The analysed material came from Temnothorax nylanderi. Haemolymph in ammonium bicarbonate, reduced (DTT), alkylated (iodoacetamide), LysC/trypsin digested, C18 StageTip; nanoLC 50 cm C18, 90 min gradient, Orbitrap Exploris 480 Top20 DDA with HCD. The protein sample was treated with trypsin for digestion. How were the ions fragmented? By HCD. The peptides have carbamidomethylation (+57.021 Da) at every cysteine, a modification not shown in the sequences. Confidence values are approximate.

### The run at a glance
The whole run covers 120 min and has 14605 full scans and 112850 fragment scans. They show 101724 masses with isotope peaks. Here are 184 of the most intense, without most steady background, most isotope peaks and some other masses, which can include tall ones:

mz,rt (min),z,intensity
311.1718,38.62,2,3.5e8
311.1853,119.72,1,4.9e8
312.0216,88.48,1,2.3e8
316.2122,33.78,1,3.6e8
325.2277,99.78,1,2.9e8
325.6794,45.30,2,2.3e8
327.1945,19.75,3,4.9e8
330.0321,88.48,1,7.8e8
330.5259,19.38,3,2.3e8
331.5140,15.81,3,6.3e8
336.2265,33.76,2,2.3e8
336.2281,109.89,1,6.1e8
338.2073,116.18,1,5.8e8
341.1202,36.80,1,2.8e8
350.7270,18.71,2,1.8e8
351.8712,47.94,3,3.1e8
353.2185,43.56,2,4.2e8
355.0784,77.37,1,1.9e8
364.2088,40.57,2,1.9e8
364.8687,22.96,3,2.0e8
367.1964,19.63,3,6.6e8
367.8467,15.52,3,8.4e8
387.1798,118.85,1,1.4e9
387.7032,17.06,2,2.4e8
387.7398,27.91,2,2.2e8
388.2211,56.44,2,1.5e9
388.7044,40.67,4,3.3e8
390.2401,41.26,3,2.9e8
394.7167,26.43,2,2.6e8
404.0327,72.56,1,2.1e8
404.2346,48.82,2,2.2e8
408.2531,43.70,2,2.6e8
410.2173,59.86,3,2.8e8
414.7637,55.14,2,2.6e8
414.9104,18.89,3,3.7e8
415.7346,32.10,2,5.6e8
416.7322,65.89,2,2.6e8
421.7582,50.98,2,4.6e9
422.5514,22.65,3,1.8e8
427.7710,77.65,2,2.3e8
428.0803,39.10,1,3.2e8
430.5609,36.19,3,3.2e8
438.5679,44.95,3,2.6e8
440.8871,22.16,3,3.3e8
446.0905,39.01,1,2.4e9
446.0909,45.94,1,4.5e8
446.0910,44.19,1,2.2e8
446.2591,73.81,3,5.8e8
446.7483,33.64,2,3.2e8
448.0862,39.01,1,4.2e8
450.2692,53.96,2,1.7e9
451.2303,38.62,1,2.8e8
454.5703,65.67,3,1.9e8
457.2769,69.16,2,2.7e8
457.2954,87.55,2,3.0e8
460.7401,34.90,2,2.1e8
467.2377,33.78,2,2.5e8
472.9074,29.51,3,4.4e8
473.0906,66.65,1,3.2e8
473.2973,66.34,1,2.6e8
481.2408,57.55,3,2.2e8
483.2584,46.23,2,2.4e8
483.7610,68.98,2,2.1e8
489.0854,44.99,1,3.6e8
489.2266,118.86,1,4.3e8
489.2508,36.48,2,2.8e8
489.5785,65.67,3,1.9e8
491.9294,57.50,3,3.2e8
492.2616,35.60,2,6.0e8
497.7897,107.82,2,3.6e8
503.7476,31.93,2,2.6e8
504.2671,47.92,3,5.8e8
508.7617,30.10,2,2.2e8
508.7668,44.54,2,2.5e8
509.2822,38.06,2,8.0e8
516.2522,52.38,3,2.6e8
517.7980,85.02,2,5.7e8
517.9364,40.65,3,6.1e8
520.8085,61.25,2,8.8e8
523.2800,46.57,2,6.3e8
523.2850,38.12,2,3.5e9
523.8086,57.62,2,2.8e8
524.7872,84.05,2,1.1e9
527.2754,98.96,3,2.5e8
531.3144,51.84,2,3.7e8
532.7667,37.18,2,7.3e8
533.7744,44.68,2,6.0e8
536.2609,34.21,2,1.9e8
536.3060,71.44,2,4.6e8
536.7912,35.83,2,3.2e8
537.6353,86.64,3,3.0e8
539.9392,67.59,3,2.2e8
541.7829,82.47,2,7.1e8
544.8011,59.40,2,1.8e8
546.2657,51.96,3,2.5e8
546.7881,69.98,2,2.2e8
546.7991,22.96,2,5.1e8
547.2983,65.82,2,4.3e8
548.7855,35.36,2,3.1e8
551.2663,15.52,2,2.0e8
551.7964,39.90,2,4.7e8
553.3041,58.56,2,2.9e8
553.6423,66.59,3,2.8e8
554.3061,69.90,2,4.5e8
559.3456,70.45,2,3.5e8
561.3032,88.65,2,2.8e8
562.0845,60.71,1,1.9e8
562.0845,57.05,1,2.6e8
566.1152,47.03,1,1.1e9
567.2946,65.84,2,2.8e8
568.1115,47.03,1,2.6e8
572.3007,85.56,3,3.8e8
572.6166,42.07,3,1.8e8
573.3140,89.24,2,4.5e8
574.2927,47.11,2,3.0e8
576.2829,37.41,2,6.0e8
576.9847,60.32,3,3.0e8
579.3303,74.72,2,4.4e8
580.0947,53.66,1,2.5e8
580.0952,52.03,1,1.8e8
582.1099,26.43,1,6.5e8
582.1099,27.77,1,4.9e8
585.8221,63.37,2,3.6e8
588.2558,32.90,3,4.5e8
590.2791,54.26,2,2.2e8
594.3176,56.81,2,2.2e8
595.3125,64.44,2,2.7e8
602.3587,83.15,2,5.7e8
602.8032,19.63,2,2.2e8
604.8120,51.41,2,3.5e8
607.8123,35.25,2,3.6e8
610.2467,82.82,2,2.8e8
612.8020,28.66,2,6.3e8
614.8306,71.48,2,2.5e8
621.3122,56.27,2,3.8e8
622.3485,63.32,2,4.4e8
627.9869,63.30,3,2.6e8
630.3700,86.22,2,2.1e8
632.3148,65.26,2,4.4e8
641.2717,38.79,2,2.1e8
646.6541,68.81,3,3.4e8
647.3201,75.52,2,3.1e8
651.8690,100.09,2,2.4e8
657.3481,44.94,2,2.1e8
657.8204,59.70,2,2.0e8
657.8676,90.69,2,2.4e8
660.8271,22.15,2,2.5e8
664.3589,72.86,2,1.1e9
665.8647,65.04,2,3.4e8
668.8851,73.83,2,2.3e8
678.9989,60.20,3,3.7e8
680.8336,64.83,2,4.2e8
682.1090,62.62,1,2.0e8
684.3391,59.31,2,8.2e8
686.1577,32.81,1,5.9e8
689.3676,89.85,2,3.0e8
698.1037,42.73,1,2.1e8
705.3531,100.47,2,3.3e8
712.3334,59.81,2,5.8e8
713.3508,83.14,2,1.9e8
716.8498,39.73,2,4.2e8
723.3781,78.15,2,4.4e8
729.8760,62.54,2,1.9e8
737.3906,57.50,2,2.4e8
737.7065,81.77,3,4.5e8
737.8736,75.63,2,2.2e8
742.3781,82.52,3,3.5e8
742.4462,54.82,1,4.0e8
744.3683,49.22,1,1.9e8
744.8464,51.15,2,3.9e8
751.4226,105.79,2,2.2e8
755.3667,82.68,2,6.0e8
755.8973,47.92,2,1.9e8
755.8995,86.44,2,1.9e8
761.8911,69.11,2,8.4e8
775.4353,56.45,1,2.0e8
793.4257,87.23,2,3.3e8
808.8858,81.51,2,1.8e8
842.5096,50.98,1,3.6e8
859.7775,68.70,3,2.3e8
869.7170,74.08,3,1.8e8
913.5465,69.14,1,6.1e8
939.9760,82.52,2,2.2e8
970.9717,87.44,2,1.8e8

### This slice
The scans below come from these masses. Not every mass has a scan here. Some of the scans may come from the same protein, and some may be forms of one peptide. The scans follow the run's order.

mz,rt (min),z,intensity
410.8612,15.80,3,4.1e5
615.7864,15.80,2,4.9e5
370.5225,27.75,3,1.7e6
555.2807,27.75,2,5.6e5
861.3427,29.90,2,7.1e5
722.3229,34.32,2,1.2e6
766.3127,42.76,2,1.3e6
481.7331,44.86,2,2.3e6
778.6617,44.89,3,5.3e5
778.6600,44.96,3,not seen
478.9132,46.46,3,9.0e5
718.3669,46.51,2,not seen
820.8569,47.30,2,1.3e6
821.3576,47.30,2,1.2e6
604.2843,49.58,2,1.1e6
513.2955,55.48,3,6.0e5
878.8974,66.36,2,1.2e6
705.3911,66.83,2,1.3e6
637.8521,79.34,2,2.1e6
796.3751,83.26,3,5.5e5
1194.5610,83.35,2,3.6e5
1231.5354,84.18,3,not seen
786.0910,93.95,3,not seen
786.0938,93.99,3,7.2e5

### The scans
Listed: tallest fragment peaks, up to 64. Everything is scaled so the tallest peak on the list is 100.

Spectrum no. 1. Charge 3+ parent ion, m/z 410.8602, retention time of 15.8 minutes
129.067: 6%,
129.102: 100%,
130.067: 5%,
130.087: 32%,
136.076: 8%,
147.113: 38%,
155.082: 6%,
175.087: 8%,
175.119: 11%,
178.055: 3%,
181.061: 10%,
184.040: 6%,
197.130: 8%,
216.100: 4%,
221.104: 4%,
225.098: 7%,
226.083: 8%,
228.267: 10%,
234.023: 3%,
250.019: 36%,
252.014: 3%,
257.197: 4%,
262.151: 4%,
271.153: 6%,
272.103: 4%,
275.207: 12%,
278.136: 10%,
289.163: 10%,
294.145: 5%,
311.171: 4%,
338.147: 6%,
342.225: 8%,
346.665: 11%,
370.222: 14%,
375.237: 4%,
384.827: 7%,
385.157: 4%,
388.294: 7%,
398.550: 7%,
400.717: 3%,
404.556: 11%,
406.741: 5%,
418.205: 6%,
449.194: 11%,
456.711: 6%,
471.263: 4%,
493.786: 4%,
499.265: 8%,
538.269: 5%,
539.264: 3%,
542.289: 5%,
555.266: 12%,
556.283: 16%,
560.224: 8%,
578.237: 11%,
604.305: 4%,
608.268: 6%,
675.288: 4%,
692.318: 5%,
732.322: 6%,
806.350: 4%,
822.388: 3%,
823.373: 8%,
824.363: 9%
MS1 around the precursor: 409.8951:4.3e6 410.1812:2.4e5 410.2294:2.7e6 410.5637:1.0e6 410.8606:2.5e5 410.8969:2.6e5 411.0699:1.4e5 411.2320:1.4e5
Putative peptide: RNVEGPECNR [99%]
Annotation:
- y1, 175.119
- y2, 289.163
- y3, 449.194
- y3++, 225.098
- y4, 578.237
- y5, 675.288
- y5++, 338.147
- y6, 732.322
- b2, 271.153
- b3, 370.222
- b4, 499.265
- b5, 556.283
- y4-H2O, 560.224
- b5-H2O, 538.269
- b5-NH3, 539.264
- a3, 342.225

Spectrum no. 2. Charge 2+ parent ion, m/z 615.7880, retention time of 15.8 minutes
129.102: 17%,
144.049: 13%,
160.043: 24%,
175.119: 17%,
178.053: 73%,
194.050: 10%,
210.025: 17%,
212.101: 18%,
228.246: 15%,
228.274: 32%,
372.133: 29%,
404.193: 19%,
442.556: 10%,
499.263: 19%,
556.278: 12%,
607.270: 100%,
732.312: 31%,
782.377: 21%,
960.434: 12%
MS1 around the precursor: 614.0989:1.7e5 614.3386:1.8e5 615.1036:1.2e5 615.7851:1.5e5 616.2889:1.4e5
The same neutral mass as scan 1, in a different charge state and at about the same time. Recurring here: scan 1's b4, b5, y1 and y6.
Putative peptide: RNVEGPECNR [99%]
Annotation:
- y1, 175.119
- y6, 732.312
- y8, 960.434
- b4, 499.263
- b5, 556.278
- b7, 782.377
- prec-NH3++, 607.270

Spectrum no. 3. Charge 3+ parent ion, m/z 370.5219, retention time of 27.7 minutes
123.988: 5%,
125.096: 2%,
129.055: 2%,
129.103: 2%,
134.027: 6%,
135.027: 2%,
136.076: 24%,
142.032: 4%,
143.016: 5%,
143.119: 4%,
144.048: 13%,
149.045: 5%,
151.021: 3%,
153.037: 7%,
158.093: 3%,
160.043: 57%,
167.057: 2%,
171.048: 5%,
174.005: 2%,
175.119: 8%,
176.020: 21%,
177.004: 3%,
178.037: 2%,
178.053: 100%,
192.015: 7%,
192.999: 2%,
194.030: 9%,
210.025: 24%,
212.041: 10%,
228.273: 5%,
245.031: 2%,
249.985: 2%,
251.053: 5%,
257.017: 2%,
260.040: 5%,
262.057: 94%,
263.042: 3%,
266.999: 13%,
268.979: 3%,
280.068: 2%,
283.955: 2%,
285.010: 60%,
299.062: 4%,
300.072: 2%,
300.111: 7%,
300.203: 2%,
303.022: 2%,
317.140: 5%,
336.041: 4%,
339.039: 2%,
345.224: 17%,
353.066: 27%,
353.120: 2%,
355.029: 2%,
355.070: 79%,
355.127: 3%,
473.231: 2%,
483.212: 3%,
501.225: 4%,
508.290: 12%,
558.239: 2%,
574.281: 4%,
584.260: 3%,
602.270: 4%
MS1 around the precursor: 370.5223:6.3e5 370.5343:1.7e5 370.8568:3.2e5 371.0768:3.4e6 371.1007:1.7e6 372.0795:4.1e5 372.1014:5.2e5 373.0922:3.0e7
Putative peptide: CRPSTYGLR [90%]
Annotation:
- y1, 175.119
- y3, 345.224
- y4, 508.290
- b2, 317.140
- b4, 501.225
- b5, 602.270
- y1-NH3, 158.093
- b2-NH3, 300.111
- b4-H2O, 483.212
- b5-H2O, 584.260
- a4, 473.231
- a5, 574.281
- immonium Y, 136.076

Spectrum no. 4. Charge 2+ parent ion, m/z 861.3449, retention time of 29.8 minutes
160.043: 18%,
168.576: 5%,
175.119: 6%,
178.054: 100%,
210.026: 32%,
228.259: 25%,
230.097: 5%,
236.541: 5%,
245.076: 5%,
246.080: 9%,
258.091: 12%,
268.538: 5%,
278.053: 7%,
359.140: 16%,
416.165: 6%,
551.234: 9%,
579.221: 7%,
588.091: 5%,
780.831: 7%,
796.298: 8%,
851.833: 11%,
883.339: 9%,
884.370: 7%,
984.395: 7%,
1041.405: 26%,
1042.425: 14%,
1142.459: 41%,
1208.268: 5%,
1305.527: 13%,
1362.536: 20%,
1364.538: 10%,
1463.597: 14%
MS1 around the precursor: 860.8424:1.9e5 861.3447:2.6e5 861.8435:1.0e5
Putative peptide: CPTGYTGTSCETCAR picked at isotope +1 [99%]
Annotation:
- y1, 175.119
- y6, 796.298
- y7, 883.339
- y8, 984.395
- y9, 1041.405
- y10, 1142.459
- y11, 1305.527
- y12, 1362.536
- y13, 1463.597
- y14++, 780.831
- b2, 258.091
- b3, 359.140
- b4, 416.165
- b5, 579.221
- a2, 230.097
- a5, 551.234
- prec-H2O++, 851.833

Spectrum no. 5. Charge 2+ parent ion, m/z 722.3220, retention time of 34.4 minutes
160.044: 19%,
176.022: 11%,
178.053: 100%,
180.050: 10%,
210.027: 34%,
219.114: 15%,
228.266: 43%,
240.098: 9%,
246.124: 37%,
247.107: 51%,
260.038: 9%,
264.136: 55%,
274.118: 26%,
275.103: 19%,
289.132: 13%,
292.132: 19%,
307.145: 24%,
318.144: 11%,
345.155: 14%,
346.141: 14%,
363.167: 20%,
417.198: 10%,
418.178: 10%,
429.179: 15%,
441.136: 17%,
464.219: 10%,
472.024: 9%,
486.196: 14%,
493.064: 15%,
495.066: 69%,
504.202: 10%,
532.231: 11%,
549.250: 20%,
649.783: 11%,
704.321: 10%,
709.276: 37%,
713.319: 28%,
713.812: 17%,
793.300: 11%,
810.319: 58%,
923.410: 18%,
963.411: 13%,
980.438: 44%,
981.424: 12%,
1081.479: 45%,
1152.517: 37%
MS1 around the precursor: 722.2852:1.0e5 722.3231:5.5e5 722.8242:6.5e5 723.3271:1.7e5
Putative peptide: QYATGLTCNQCK [99%]
Annotation:
- y2, 307.145
- y4, 549.250
- y5, 709.276
- y6, 810.319
- y7, 923.410
- y8, 980.438
- y9, 1081.479
- y10, 1152.517
- b2, 292.132
- b3, 363.167
- b4, 464.219
- y2-H2O, 289.132
- y3-NH3, 418.178
- y6-NH3, 793.300
- y8-NH3, 963.411
- y9-H2O++, 532.231
- y11-NH3++, 649.783
- b2-H2O, 274.118
- b2-NH3, 275.103
- b3-H2O, 345.155
- b3-NH3, 346.141
- b5-NH3, 504.202
- a2, 264.136
- prec-H2O++, 713.319
- prec-NH3++, 713.812

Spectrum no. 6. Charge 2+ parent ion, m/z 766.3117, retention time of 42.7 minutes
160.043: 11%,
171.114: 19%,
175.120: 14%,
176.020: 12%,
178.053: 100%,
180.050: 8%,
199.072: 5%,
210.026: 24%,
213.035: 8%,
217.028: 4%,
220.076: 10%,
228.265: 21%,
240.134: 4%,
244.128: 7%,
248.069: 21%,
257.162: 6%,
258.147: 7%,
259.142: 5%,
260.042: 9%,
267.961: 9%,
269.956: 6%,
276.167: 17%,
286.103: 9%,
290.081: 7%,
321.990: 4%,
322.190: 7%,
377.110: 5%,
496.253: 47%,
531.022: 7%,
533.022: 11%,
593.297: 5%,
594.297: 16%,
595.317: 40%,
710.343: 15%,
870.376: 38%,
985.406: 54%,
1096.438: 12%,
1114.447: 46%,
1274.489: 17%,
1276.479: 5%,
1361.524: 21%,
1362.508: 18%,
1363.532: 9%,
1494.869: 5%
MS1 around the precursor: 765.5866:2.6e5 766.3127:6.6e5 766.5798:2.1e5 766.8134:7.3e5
Putative peptide: GLSCEDCDVGYTR [99%]
Annotation:
- y1, 175.120
- y2, 276.167
- y4, 496.253
- y5, 595.317
- y6, 710.343
- y7, 870.376
- y8, 985.406
- y9, 1114.447
- y10, 1274.489
- y11, 1361.524
- b2, 171.114
- b3, 258.147
- y2-NH3, 259.142
- y9-H2O, 1096.438
- b3-H2O, 240.134
- internal SC-CO, 220.076
- internal SC, 248.069
- internal CE, 290.081
- internal SCE, 377.110

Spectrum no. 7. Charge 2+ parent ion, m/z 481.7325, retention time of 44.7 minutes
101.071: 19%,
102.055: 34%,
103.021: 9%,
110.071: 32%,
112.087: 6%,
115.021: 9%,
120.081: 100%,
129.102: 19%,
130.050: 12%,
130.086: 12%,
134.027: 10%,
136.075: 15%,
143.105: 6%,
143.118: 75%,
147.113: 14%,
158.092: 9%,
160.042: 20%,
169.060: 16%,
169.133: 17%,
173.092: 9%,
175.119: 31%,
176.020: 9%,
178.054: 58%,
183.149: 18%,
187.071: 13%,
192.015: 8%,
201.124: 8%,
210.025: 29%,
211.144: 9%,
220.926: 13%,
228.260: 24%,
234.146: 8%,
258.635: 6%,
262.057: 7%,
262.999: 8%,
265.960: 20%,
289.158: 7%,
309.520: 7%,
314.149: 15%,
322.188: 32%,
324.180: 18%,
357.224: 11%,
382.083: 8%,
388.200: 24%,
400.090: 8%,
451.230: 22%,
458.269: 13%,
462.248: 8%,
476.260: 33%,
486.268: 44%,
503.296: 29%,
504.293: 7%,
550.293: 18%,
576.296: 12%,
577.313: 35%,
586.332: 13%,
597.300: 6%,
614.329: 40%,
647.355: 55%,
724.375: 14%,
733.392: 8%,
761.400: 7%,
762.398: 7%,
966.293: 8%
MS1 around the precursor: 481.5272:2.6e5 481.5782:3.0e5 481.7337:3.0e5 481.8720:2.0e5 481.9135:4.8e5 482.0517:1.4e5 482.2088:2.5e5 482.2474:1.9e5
Putative peptide: EGEPVEFR [99%]
Annotation:
- y1, 175.119
- y2, 322.188
- y3, 451.230
- y4, 550.293
- y5, 647.355
- y5++, 324.180
- b2, 187.071
- y1-NH3, 158.092
- b2-H2O, 169.060
- a1, 102.055
- immonium R-NH3, 112.087
- immonium F, 120.081

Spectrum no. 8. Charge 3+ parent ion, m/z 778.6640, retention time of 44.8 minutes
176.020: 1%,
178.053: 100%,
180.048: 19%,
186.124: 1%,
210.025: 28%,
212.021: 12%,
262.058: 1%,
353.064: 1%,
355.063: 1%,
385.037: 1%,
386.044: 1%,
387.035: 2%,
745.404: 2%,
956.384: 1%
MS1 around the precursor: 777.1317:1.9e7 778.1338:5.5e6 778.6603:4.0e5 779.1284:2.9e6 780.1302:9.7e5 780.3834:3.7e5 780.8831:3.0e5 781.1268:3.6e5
Putative peptide: TCHLGSDGQPTCDCPPGYVGR [60%]; anything else [40%]
Annotation:
- y7, 745.404
- b9, 956.384

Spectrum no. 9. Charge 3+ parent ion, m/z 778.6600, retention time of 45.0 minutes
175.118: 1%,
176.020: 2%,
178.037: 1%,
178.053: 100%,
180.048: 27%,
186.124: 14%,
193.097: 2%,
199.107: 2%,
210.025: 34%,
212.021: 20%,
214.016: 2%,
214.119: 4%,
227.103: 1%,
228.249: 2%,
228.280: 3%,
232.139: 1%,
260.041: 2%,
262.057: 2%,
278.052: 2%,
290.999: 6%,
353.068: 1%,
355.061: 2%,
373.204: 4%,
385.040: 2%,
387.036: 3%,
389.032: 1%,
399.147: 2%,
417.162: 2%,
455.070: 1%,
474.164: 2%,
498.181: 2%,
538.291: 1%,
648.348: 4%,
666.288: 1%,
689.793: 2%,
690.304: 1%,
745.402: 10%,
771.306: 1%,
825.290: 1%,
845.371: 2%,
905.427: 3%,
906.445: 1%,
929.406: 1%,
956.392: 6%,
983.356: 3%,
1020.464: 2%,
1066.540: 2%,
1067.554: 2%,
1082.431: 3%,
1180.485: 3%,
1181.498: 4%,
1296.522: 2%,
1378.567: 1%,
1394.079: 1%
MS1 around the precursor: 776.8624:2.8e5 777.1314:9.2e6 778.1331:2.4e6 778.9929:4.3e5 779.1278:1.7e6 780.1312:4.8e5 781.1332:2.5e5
Putative peptide: TCHLGSDGQPTCDCPPGYVGR [90%]
Annotation:
- y1, 175.118
- y2, 232.139
- y6, 648.348
- y7, 745.402
- y7++, 373.204
- y8, 905.427
- y9, 1020.464
- y10, 1180.485
- y12, 1378.567
- y12++, 689.793
- b3, 399.147
- b7, 771.306
- b9, 956.392
- b12-H2O, 1296.522
- y10 13C, 1181.498

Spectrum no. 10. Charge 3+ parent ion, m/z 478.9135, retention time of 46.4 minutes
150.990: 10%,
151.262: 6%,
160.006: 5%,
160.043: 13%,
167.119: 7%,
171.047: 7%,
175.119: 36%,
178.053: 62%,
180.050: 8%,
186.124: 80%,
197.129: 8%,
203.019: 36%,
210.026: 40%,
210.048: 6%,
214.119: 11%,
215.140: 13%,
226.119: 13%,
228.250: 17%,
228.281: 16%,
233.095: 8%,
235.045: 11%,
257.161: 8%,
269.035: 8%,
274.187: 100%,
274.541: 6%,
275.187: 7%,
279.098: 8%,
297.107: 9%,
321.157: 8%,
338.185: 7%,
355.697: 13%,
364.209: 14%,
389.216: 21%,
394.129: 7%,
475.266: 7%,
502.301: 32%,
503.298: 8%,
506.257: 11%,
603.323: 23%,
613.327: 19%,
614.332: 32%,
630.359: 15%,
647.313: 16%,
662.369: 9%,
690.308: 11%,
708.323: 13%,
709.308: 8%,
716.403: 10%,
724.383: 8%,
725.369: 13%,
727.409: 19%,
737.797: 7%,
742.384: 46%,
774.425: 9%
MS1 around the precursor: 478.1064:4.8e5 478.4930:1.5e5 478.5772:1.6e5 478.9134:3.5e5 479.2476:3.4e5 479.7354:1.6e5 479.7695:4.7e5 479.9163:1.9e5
Putative peptide: VKYDDSPQLDVR [99%]
Annotation:
- y1, 175.119
- y2, 274.187
- y3, 389.216
- y4, 502.301
- y5, 630.359
- y6, 727.409
- y6++, 364.209
- b4, 506.257
- b6, 708.323
- y2-NH3, 257.161
- y5-NH3, 613.327
- y6-NH3++, 355.697
- b6-H2O, 690.308

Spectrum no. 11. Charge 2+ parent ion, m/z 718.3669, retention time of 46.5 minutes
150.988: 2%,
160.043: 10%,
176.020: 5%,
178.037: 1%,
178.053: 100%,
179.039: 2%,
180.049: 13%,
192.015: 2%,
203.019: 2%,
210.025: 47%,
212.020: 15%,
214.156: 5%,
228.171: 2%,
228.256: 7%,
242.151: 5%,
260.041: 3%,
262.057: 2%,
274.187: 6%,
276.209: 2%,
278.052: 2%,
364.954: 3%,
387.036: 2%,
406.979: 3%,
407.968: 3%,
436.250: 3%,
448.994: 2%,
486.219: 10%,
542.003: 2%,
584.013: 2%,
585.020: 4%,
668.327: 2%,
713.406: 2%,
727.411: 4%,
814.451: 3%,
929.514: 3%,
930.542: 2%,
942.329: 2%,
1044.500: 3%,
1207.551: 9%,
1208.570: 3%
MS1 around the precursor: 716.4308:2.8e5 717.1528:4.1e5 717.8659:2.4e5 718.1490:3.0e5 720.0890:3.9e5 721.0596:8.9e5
Putative peptide: VKYDDSPQLDVR picked at isotope +1 [85%]; anything else [15%]
Annotation:
- y2, 274.187
- y6, 727.411
- y7, 814.451
- y9, 1044.500
- y10, 1207.551
- y11++, 668.327
- b2, 228.171

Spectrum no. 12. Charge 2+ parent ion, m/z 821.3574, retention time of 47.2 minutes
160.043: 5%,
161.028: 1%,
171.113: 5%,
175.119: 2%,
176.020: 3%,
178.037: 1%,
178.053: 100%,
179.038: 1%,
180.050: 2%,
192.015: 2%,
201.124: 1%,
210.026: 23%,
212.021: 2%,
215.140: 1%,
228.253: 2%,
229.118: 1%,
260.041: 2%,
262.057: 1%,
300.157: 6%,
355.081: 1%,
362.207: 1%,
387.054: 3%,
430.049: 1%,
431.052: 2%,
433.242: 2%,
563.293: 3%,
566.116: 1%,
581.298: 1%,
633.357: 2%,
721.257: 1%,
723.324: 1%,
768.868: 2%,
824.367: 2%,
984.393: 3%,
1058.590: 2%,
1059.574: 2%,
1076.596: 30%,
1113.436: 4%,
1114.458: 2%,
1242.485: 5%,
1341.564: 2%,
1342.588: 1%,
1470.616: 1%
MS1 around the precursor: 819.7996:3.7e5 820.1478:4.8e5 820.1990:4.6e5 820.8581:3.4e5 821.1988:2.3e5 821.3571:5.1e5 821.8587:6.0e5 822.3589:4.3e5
Putative peptide: AVEVEECTCPAGYR picked at isotope +1 [90%]
Annotation:
- y1, 175.119
- y5, 563.293
- y6, 723.324
- y7, 824.367
- y8, 984.393
- y9, 1113.436
- y10, 1242.485
- y11, 1341.564
- y12, 1470.616
- b2, 171.113
- b3, 300.157

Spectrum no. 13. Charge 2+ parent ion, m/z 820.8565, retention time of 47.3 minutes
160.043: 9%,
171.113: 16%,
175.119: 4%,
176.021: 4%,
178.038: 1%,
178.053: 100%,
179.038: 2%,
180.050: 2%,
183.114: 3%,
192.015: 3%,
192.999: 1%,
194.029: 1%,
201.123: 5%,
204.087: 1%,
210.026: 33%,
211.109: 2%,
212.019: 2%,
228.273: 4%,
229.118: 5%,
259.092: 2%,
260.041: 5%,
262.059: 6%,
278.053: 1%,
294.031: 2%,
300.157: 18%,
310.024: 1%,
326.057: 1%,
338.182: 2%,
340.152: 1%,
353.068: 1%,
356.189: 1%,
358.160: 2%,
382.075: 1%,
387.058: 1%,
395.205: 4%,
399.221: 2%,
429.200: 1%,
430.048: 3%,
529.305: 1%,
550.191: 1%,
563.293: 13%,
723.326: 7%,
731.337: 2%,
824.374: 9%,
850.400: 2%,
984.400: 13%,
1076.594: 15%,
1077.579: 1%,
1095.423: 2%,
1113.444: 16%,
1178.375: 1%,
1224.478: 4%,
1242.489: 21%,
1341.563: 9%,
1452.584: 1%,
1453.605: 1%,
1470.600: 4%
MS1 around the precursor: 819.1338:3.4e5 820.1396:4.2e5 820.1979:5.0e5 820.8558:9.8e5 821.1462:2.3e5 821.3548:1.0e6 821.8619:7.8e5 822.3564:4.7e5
Putative peptide: AVEVEECTCPAGYR [99%]
Annotation:
- y1, 175.119
- y2, 338.182
- y3, 395.205
- y5, 563.293
- y6, 723.326
- y7, 824.374
- y8, 984.400
- y9, 1113.444
- y10, 1242.489
- y11, 1341.563
- y12, 1470.600
- b2, 171.113
- b3, 300.157
- b4, 399.221
- y9-H2O, 1095.423
- y10-H2O, 1224.478
- y12-H2O, 1452.584
- internal EVE-H2O, 340.152
- internal EVE, 358.160

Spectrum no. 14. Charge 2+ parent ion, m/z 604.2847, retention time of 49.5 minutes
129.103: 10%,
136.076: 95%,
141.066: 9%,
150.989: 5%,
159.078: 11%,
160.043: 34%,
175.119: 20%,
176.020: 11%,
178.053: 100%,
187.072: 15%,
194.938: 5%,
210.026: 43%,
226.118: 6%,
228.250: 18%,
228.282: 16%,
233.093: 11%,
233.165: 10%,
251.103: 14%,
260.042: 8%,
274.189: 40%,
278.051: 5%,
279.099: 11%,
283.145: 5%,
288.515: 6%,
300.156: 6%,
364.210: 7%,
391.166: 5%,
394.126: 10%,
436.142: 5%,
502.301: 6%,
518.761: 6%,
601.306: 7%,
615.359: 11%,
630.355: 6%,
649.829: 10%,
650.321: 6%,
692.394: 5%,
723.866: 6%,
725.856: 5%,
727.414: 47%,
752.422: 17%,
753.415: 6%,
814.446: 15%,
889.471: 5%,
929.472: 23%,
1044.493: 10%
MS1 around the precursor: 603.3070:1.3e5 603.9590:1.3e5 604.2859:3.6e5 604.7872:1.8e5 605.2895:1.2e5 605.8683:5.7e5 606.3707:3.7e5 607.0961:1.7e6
Relative to scan 10, this peptide measures about 227.16 Da lighter. Shared peaks include scan 10's y1, y2, y4, y5, y6 and y6++. Shifted by that mass: scan 10's b4 to 279.099 (b2 here).
Putative peptide: YDDSPQLDVR [99%]
Annotation:
- y1, 175.119
- y2, 274.189
- y4, 502.301
- y5, 630.355
- y6, 727.414
- y6++, 364.210
- y7, 814.446
- y8, 929.472
- y9, 1044.493
- b2, 279.099
- b3, 394.126
- a2, 251.103
- internal PQ, 226.118
- immonium Y, 136.076

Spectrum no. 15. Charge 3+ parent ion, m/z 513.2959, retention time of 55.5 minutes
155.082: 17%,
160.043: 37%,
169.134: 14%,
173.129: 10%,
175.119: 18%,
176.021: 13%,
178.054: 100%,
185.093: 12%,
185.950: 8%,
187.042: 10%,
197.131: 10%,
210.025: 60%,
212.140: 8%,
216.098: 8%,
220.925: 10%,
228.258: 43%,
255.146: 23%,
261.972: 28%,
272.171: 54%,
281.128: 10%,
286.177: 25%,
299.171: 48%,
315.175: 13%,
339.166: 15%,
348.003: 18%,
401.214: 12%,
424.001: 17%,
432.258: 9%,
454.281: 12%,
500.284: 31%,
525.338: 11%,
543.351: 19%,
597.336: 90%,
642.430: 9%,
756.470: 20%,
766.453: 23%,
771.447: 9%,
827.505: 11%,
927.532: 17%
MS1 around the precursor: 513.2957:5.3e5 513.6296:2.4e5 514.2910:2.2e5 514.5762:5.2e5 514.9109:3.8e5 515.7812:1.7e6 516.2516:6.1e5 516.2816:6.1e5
Putative peptide: KVTLTVGGANPVEPR [99%]
Annotation:
- y1, 175.119
- y2, 272.171
- y3, 401.214
- y4, 500.284
- y5, 597.336
- y5++, 299.171
- b5, 543.351
- b8, 756.470
- b9, 827.505
- y2-NH3, 255.146
- b5-H2O, 525.338

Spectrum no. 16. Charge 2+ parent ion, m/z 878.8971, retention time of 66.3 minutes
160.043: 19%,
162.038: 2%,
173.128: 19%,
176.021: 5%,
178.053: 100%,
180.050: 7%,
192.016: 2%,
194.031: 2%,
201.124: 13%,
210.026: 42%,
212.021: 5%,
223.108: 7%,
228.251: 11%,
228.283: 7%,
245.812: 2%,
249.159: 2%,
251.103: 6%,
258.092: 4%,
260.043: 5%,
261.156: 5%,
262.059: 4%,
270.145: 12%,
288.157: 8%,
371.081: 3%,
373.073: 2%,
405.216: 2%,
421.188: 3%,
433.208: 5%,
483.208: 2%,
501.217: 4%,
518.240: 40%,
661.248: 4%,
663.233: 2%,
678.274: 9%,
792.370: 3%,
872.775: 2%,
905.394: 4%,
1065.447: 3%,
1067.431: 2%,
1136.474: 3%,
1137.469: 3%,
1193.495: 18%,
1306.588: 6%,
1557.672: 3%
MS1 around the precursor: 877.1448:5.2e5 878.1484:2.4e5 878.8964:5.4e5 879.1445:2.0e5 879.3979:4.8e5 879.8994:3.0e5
Putative peptide: TVSYLGACNLCPCNK [99%]
Annotation:
- y2, 261.156
- y3, 421.188
- y4, 518.240
- y5, 678.274
- y7, 905.394
- y8, 1065.447
- y9, 1136.474
- y10, 1193.495
- y11, 1306.588
- b2, 201.124
- b3, 288.157
- y4-NH3, 501.217
- y5-NH3, 661.248
- b3-H2O, 270.145
- b4-H2O, 433.208
- a2, 173.128
- internal YLGA, 405.216
- y9 13C, 1137.469

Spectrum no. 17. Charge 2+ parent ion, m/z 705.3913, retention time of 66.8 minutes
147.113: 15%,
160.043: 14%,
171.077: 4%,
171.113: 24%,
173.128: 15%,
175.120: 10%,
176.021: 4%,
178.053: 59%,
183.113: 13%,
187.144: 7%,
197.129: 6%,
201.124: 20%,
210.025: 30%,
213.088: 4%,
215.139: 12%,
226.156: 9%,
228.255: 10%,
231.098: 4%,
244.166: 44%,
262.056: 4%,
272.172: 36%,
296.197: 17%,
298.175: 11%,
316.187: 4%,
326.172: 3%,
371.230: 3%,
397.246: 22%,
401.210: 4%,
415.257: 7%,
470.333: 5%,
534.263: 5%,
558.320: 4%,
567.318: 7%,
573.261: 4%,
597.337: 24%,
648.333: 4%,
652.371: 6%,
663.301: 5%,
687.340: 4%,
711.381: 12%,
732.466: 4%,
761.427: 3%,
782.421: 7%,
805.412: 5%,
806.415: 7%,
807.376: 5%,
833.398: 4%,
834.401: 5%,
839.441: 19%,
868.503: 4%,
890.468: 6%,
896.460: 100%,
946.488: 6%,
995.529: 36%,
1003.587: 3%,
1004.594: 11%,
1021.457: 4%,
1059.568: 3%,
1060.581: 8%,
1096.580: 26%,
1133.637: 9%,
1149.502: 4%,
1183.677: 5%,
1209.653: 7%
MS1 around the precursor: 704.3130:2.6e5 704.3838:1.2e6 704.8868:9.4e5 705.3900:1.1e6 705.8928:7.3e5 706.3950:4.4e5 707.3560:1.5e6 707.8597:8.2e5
Compared with scan 15, the neutral mass is about 128.10 Da lighter. Recurring here: scan 15's y1, y2, y3 and y5. Shifted by that mass: that scan's b5 to 415.257 (b4 here).
Putative peptide: VTLTVGGANPVEPR [99%]
Annotation:
- y1, 175.120
- y2, 272.172
- y3, 401.210
- y5, 597.337
- y6, 711.381
- y7, 782.421
- y8, 839.441
- y9, 896.460
- y10, 995.529
- y11, 1096.580
- y12, 1209.653
- b2, 201.124
- b4, 415.257
- b2-H2O, 183.113
- b3-H2O, 296.197
- b4-H2O, 397.246
- a2, 173.128
- internal TL-CO, 187.144
- internal PV, 197.129
- internal TL, 215.139
- internal TLT-H2O, 298.175
- internal TLT, 316.187
- internal PVE, 326.172
- internal LTVG, 371.230

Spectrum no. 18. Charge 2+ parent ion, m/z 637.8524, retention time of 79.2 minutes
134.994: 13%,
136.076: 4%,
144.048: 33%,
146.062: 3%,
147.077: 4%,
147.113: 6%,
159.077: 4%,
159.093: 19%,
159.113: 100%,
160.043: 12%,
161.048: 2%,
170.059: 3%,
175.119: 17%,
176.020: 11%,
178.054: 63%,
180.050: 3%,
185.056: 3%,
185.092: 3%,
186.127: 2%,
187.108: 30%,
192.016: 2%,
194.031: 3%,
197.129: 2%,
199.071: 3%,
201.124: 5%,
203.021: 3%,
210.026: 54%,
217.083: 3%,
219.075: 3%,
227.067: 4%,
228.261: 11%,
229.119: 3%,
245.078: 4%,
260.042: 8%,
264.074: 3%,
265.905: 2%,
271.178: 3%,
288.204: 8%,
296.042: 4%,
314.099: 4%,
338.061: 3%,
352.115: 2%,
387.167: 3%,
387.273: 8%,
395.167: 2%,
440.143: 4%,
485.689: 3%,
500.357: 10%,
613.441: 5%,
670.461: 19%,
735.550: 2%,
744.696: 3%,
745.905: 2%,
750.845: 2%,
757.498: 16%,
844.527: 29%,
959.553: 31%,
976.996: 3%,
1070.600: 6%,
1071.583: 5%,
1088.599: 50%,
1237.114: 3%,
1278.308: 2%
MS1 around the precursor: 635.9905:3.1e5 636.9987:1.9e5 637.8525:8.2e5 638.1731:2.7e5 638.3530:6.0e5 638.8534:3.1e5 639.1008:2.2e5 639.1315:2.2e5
Putative peptide: SVEDSSGLLVIR [99%]
Annotation:
- y1, 175.119
- y2, 288.204
- y3, 387.273
- y4, 500.357
- y5, 613.441
- y6, 670.461
- y7, 757.498
- y8, 844.527
- y9, 959.553
- y10, 1088.599
- b2, 187.108
- y2-NH3, 271.178
- a2, 159.113
- internal VE-CO, 201.124
- internal ED-CO, 217.083
- internal ED-H2O, 227.067
- internal VE, 229.119
- internal ED, 245.078

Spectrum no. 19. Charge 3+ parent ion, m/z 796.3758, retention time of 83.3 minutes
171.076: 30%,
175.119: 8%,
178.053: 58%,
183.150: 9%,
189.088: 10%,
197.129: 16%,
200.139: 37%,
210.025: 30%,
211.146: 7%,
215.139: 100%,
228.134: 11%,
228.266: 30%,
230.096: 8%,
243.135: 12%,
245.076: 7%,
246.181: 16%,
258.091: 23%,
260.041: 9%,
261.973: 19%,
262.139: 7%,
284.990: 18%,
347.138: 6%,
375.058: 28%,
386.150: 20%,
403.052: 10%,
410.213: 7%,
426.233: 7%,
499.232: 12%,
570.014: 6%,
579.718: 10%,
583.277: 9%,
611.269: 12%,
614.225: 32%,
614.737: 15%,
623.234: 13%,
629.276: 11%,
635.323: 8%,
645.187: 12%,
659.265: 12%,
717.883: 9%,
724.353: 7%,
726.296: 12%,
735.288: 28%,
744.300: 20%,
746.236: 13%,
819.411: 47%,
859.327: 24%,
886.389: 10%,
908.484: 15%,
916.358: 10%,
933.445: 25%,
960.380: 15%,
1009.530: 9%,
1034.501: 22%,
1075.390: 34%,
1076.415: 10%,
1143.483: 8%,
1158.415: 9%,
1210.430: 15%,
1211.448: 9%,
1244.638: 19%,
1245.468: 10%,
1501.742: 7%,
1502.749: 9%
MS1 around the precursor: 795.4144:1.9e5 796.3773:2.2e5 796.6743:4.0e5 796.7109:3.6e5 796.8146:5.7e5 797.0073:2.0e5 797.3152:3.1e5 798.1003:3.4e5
Putative peptide: NIPCQICPCPLTNPSNQFAR [90%]
Annotation:
- y1, 175.119
- y5, 635.323
- y7, 819.411
- y7++, 410.213
- y8, 933.445
- y9, 1034.501
- y11, 1244.638
- b2, 228.134
- b7, 886.389
- b9, 1143.483
- a2, 200.139

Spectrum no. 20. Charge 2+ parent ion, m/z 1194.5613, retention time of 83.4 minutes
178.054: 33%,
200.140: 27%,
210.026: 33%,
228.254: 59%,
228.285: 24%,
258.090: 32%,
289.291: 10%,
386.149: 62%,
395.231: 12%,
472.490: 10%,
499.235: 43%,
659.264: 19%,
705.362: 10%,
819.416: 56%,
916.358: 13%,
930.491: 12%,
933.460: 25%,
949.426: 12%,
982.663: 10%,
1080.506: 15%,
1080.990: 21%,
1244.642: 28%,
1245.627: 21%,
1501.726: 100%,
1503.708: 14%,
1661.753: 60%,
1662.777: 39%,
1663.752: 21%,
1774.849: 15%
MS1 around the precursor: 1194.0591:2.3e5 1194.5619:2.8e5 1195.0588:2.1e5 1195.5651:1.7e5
Putative peptide: NIPCQICPCPLTNPSNQFAR picked at isotope +1 [90%]
Annotation:
- y7, 819.416
- y8, 933.460
- y11, 1244.642
- y13, 1501.726
- y14, 1661.753
- y15, 1774.849
- y18++, 1080.506
- a2, 200.140
- internal PCQ, 386.149
- internal IPCQ, 499.235
- internal PCQIC, 659.264

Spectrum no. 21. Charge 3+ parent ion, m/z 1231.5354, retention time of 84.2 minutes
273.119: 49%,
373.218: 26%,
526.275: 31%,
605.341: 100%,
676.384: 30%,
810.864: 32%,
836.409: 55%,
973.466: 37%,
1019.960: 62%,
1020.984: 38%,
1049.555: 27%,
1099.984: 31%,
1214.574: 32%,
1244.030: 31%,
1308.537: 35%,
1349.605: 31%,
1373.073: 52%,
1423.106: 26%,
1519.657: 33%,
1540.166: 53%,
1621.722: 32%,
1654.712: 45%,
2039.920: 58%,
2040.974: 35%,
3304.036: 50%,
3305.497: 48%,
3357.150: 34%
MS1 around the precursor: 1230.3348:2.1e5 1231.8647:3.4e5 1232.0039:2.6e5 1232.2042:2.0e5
Putative peptide: NTGLGTASFVEECQCPTGYTGLSCEHCAPGYLR [90%]
Annotation:
- y5, 605.341
- y6, 676.384
- y7, 836.409
- y8, 973.466
- y13, 1519.657
- y14++, 810.864
- y18++, 1019.960
- y19++, 1099.984
- y21++, 1244.030
- y22++, 1308.537
- y23++, 1373.073
- b3, 273.119
- b15, 1654.712

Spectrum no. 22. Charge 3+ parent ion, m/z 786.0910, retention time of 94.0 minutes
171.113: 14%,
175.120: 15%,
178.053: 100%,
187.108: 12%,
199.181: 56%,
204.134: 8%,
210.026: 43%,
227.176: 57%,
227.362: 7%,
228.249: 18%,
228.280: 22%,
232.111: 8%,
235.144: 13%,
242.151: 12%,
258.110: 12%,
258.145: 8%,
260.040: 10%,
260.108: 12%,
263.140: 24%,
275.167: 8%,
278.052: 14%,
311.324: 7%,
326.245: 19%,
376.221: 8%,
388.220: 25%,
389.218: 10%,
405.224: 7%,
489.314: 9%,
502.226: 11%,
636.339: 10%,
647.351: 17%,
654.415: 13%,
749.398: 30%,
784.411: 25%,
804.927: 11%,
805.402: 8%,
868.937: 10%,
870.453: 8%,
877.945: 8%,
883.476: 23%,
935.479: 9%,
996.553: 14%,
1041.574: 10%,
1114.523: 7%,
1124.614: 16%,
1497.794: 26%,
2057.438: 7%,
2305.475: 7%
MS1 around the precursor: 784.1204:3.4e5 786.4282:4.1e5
Putative peptide: IIVYIQEPEFQIVHTGNTVR [90%]
Annotation:
- y1, 175.120
- y6, 647.351
- y7, 784.411
- y8, 883.476
- y9, 996.553
- y10, 1124.614
- y11++, 636.339
- y13, 1497.794
- y13++, 749.398
- y15++, 877.945
- b2, 227.176
- b3, 326.245
- b4, 489.314
- y14-NH3++, 805.402
- y15-H2O++, 868.937
- a2, 199.181
- internal VY-CO, 235.144
- internal IQ, 242.151
- internal QE, 258.110
- internal VY, 263.140
- internal FQI, 389.218

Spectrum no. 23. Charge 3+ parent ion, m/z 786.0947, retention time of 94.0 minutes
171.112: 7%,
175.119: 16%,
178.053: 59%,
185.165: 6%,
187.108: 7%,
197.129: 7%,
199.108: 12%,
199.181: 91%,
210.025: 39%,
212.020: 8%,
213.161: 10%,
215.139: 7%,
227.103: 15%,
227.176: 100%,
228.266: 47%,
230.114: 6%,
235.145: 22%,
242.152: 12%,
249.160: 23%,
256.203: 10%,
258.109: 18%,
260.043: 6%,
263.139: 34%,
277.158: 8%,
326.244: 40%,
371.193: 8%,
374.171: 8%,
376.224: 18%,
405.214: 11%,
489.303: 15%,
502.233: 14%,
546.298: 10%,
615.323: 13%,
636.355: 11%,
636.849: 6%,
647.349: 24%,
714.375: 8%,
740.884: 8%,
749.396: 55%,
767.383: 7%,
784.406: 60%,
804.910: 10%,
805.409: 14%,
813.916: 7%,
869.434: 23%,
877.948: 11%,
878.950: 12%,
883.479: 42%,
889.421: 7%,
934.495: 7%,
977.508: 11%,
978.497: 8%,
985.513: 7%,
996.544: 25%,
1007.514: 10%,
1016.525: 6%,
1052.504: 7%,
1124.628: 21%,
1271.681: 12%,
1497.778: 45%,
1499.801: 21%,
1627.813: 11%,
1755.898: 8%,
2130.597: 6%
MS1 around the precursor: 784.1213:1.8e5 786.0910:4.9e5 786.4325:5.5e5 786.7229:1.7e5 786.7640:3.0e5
Same precursor as scan 22 and at about the same time. The peaks in common include scan 22's y6, y7, y8, y9, y10, y13, y13++ and y15++.
Putative peptide: IIVYIQEPEFQIVHTGNTVR [99%]
Annotation:
- y1, 175.119
- y5, 546.298
- y6, 647.349
- y7, 784.406
- y8, 883.479
- y9, 996.544
- y10, 1124.628
- y11, 1271.681
- y11++, 636.355
- y13, 1497.778
- y13++, 749.396
- y14++, 813.916
- y15++, 877.948
- b2, 227.176
- b3, 326.244
- b4, 489.303
- b16++, 934.495
- y7-NH3, 767.383
- y13-NH3++, 740.884
- y14-H2O++, 804.910
- y14-NH3++, 805.409
- y15-NH3++, 869.434
- y17-NH3++, 1007.514
- a2, 199.181
- internal IV-CO, 185.165
- internal EP-CO, 199.108
- internal IV, 213.161
- internal EP, 227.103
- internal QE-CO, 230.114
- internal VY-CO, 235.145
- internal IQ, 242.152
- internal QE, 258.109
- internal VY, 263.139
- internal IQE, 371.193
- internal PEF, 374.171
- internal IVY, 376.224
- internal YIQ, 405.214
- internal PEFQ, 502.233

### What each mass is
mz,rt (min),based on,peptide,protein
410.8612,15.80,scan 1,RNVEGPECNR,Basement membrane-specific heparan sulfate proteoglycan core protein-like isoform X2 (A0A6J1PZK9)
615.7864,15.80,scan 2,RNVEGPECNR,Basement membrane-specific heparan sulfate proteoglycan core protein-like isoform X2 (A0A6J1PZK9)
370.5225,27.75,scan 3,CRPSTYGLR,Basement membrane-specific heparan sulfate proteoglycan core protein-like isoform X2 (A0A6J1PZK9)
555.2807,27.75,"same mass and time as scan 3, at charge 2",CRPSTYGLR,Basement membrane-specific heparan sulfate proteoglycan core protein-like isoform X2 (A0A6J1PZK9)
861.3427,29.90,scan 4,CPTGYTGTSCETCAR picked at isotope +1,Basement membrane-specific heparan sulfate proteoglycan core protein-like isoform X2 (A0A6J1PZK9)
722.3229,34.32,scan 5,QYATGLTCNQCK,Basement membrane-specific heparan sulfate proteoglycan core protein-like isoform X2 (A0A6J1PZK9)
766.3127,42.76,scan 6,GLSCEDCDVGYTR,Basement membrane-specific heparan sulfate proteoglycan core protein-like isoform X2 (A0A6J1PZK9)
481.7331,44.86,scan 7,EGEPVEFR,Basement membrane-specific heparan sulfate proteoglycan core protein-like isoform X2 (A0A6J1PZK9)
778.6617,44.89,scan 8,TCHLGSDGQPTCDCPPGYVGR (uncertain),"Basement membrane-specific heparan sulfate proteoglycan core protein-like isoform X2 (A0A6J1PZK9), if the peptide is right"
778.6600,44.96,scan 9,TCHLGSDGQPTCDCPPGYVGR,Basement membrane-specific heparan sulfate proteoglycan core protein-like isoform X2 (A0A6J1PZK9)
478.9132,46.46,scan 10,VKYDDSPQLDVR,Basement membrane-specific heparan sulfate proteoglycan core protein-like isoform X2 (A0A6J1PZK9)
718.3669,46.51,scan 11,VKYDDSPQLDVR picked at isotope +1,Basement membrane-specific heparan sulfate proteoglycan core protein-like isoform X2 (A0A6J1PZK9)
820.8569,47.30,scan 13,AVEVEECTCPAGYR,Basement membrane-specific heparan sulfate proteoglycan core protein-like isoform X2 (A0A6J1PZK9)
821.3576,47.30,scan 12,AVEVEECTCPAGYR picked at isotope +1,Basement membrane-specific heparan sulfate proteoglycan core protein-like isoform X2 (A0A6J1PZK9)
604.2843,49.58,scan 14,YDDSPQLDVR,Basement membrane-specific heparan sulfate proteoglycan core protein-like isoform X2 (A0A6J1PZK9)
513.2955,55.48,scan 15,KVTLTVGGANPVEPR,Basement membrane-specific heparan sulfate proteoglycan core protein-like isoform X2 (A0A6J1PZK9)
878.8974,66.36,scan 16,TVSYLGACNLCPCNK,Basement membrane-specific heparan sulfate proteoglycan core protein-like isoform X2 (A0A6J1PZK9)
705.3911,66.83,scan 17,VTLTVGGANPVEPR,Basement membrane-specific heparan sulfate proteoglycan core protein-like isoform X2 (A0A6J1PZK9)
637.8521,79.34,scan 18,SVEDSSGLLVIR,Basement membrane-specific heparan sulfate proteoglycan core protein-like isoform X2 (A0A6J1PZK9)
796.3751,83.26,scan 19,NIPCQICPCPLTNPSNQFAR,Basement membrane-specific heparan sulfate proteoglycan core protein-like isoform X2 (A0A6J1PZK9)
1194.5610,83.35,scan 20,NIPCQICPCPLTNPSNQFAR picked at isotope +1,Basement membrane-specific heparan sulfate proteoglycan core protein-like isoform X2 (A0A6J1PZK9)
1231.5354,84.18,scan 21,NTGLGTASFVEECQCPTGYTGLSCEHCAPGYLR,Basement membrane-specific heparan sulfate proteoglycan core protein-like isoform X2 (A0A6J1PZK9)
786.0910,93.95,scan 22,IIVYIQEPEFQIVHTGNTVR,Basement membrane-specific heparan sulfate proteoglycan core protein-like isoform X2 (A0A6J1PZK9)
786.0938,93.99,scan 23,IIVYIQEPEFQIVHTGNTVR,Basement membrane-specific heparan sulfate proteoglycan core protein-like isoform X2 (A0A6J1PZK9)

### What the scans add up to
- Scans 1, 2, 3, 4, 5, 6, 7, 9, 10, 11, 12, 13, 14, 15, 16, 17, 18, 19, 20, 21, 22 and 23: 17 peptides of Basement membrane-specific heparan sulfate proteoglycan core protein-like isoform X2 (LOC112456807, A0A6J1PZK9, Temnothorax curvispinosus). These scans cover residues 2723-2734, 2747-2779, 2807-2847, 2894-2905, 3125-3151, 3242-3260, 3477-3491, 3501-3515, 3660-3679, 3708-3719, 3743-3757 and 3769-3776 of its 4965 residues. Scan 8 may belong here too.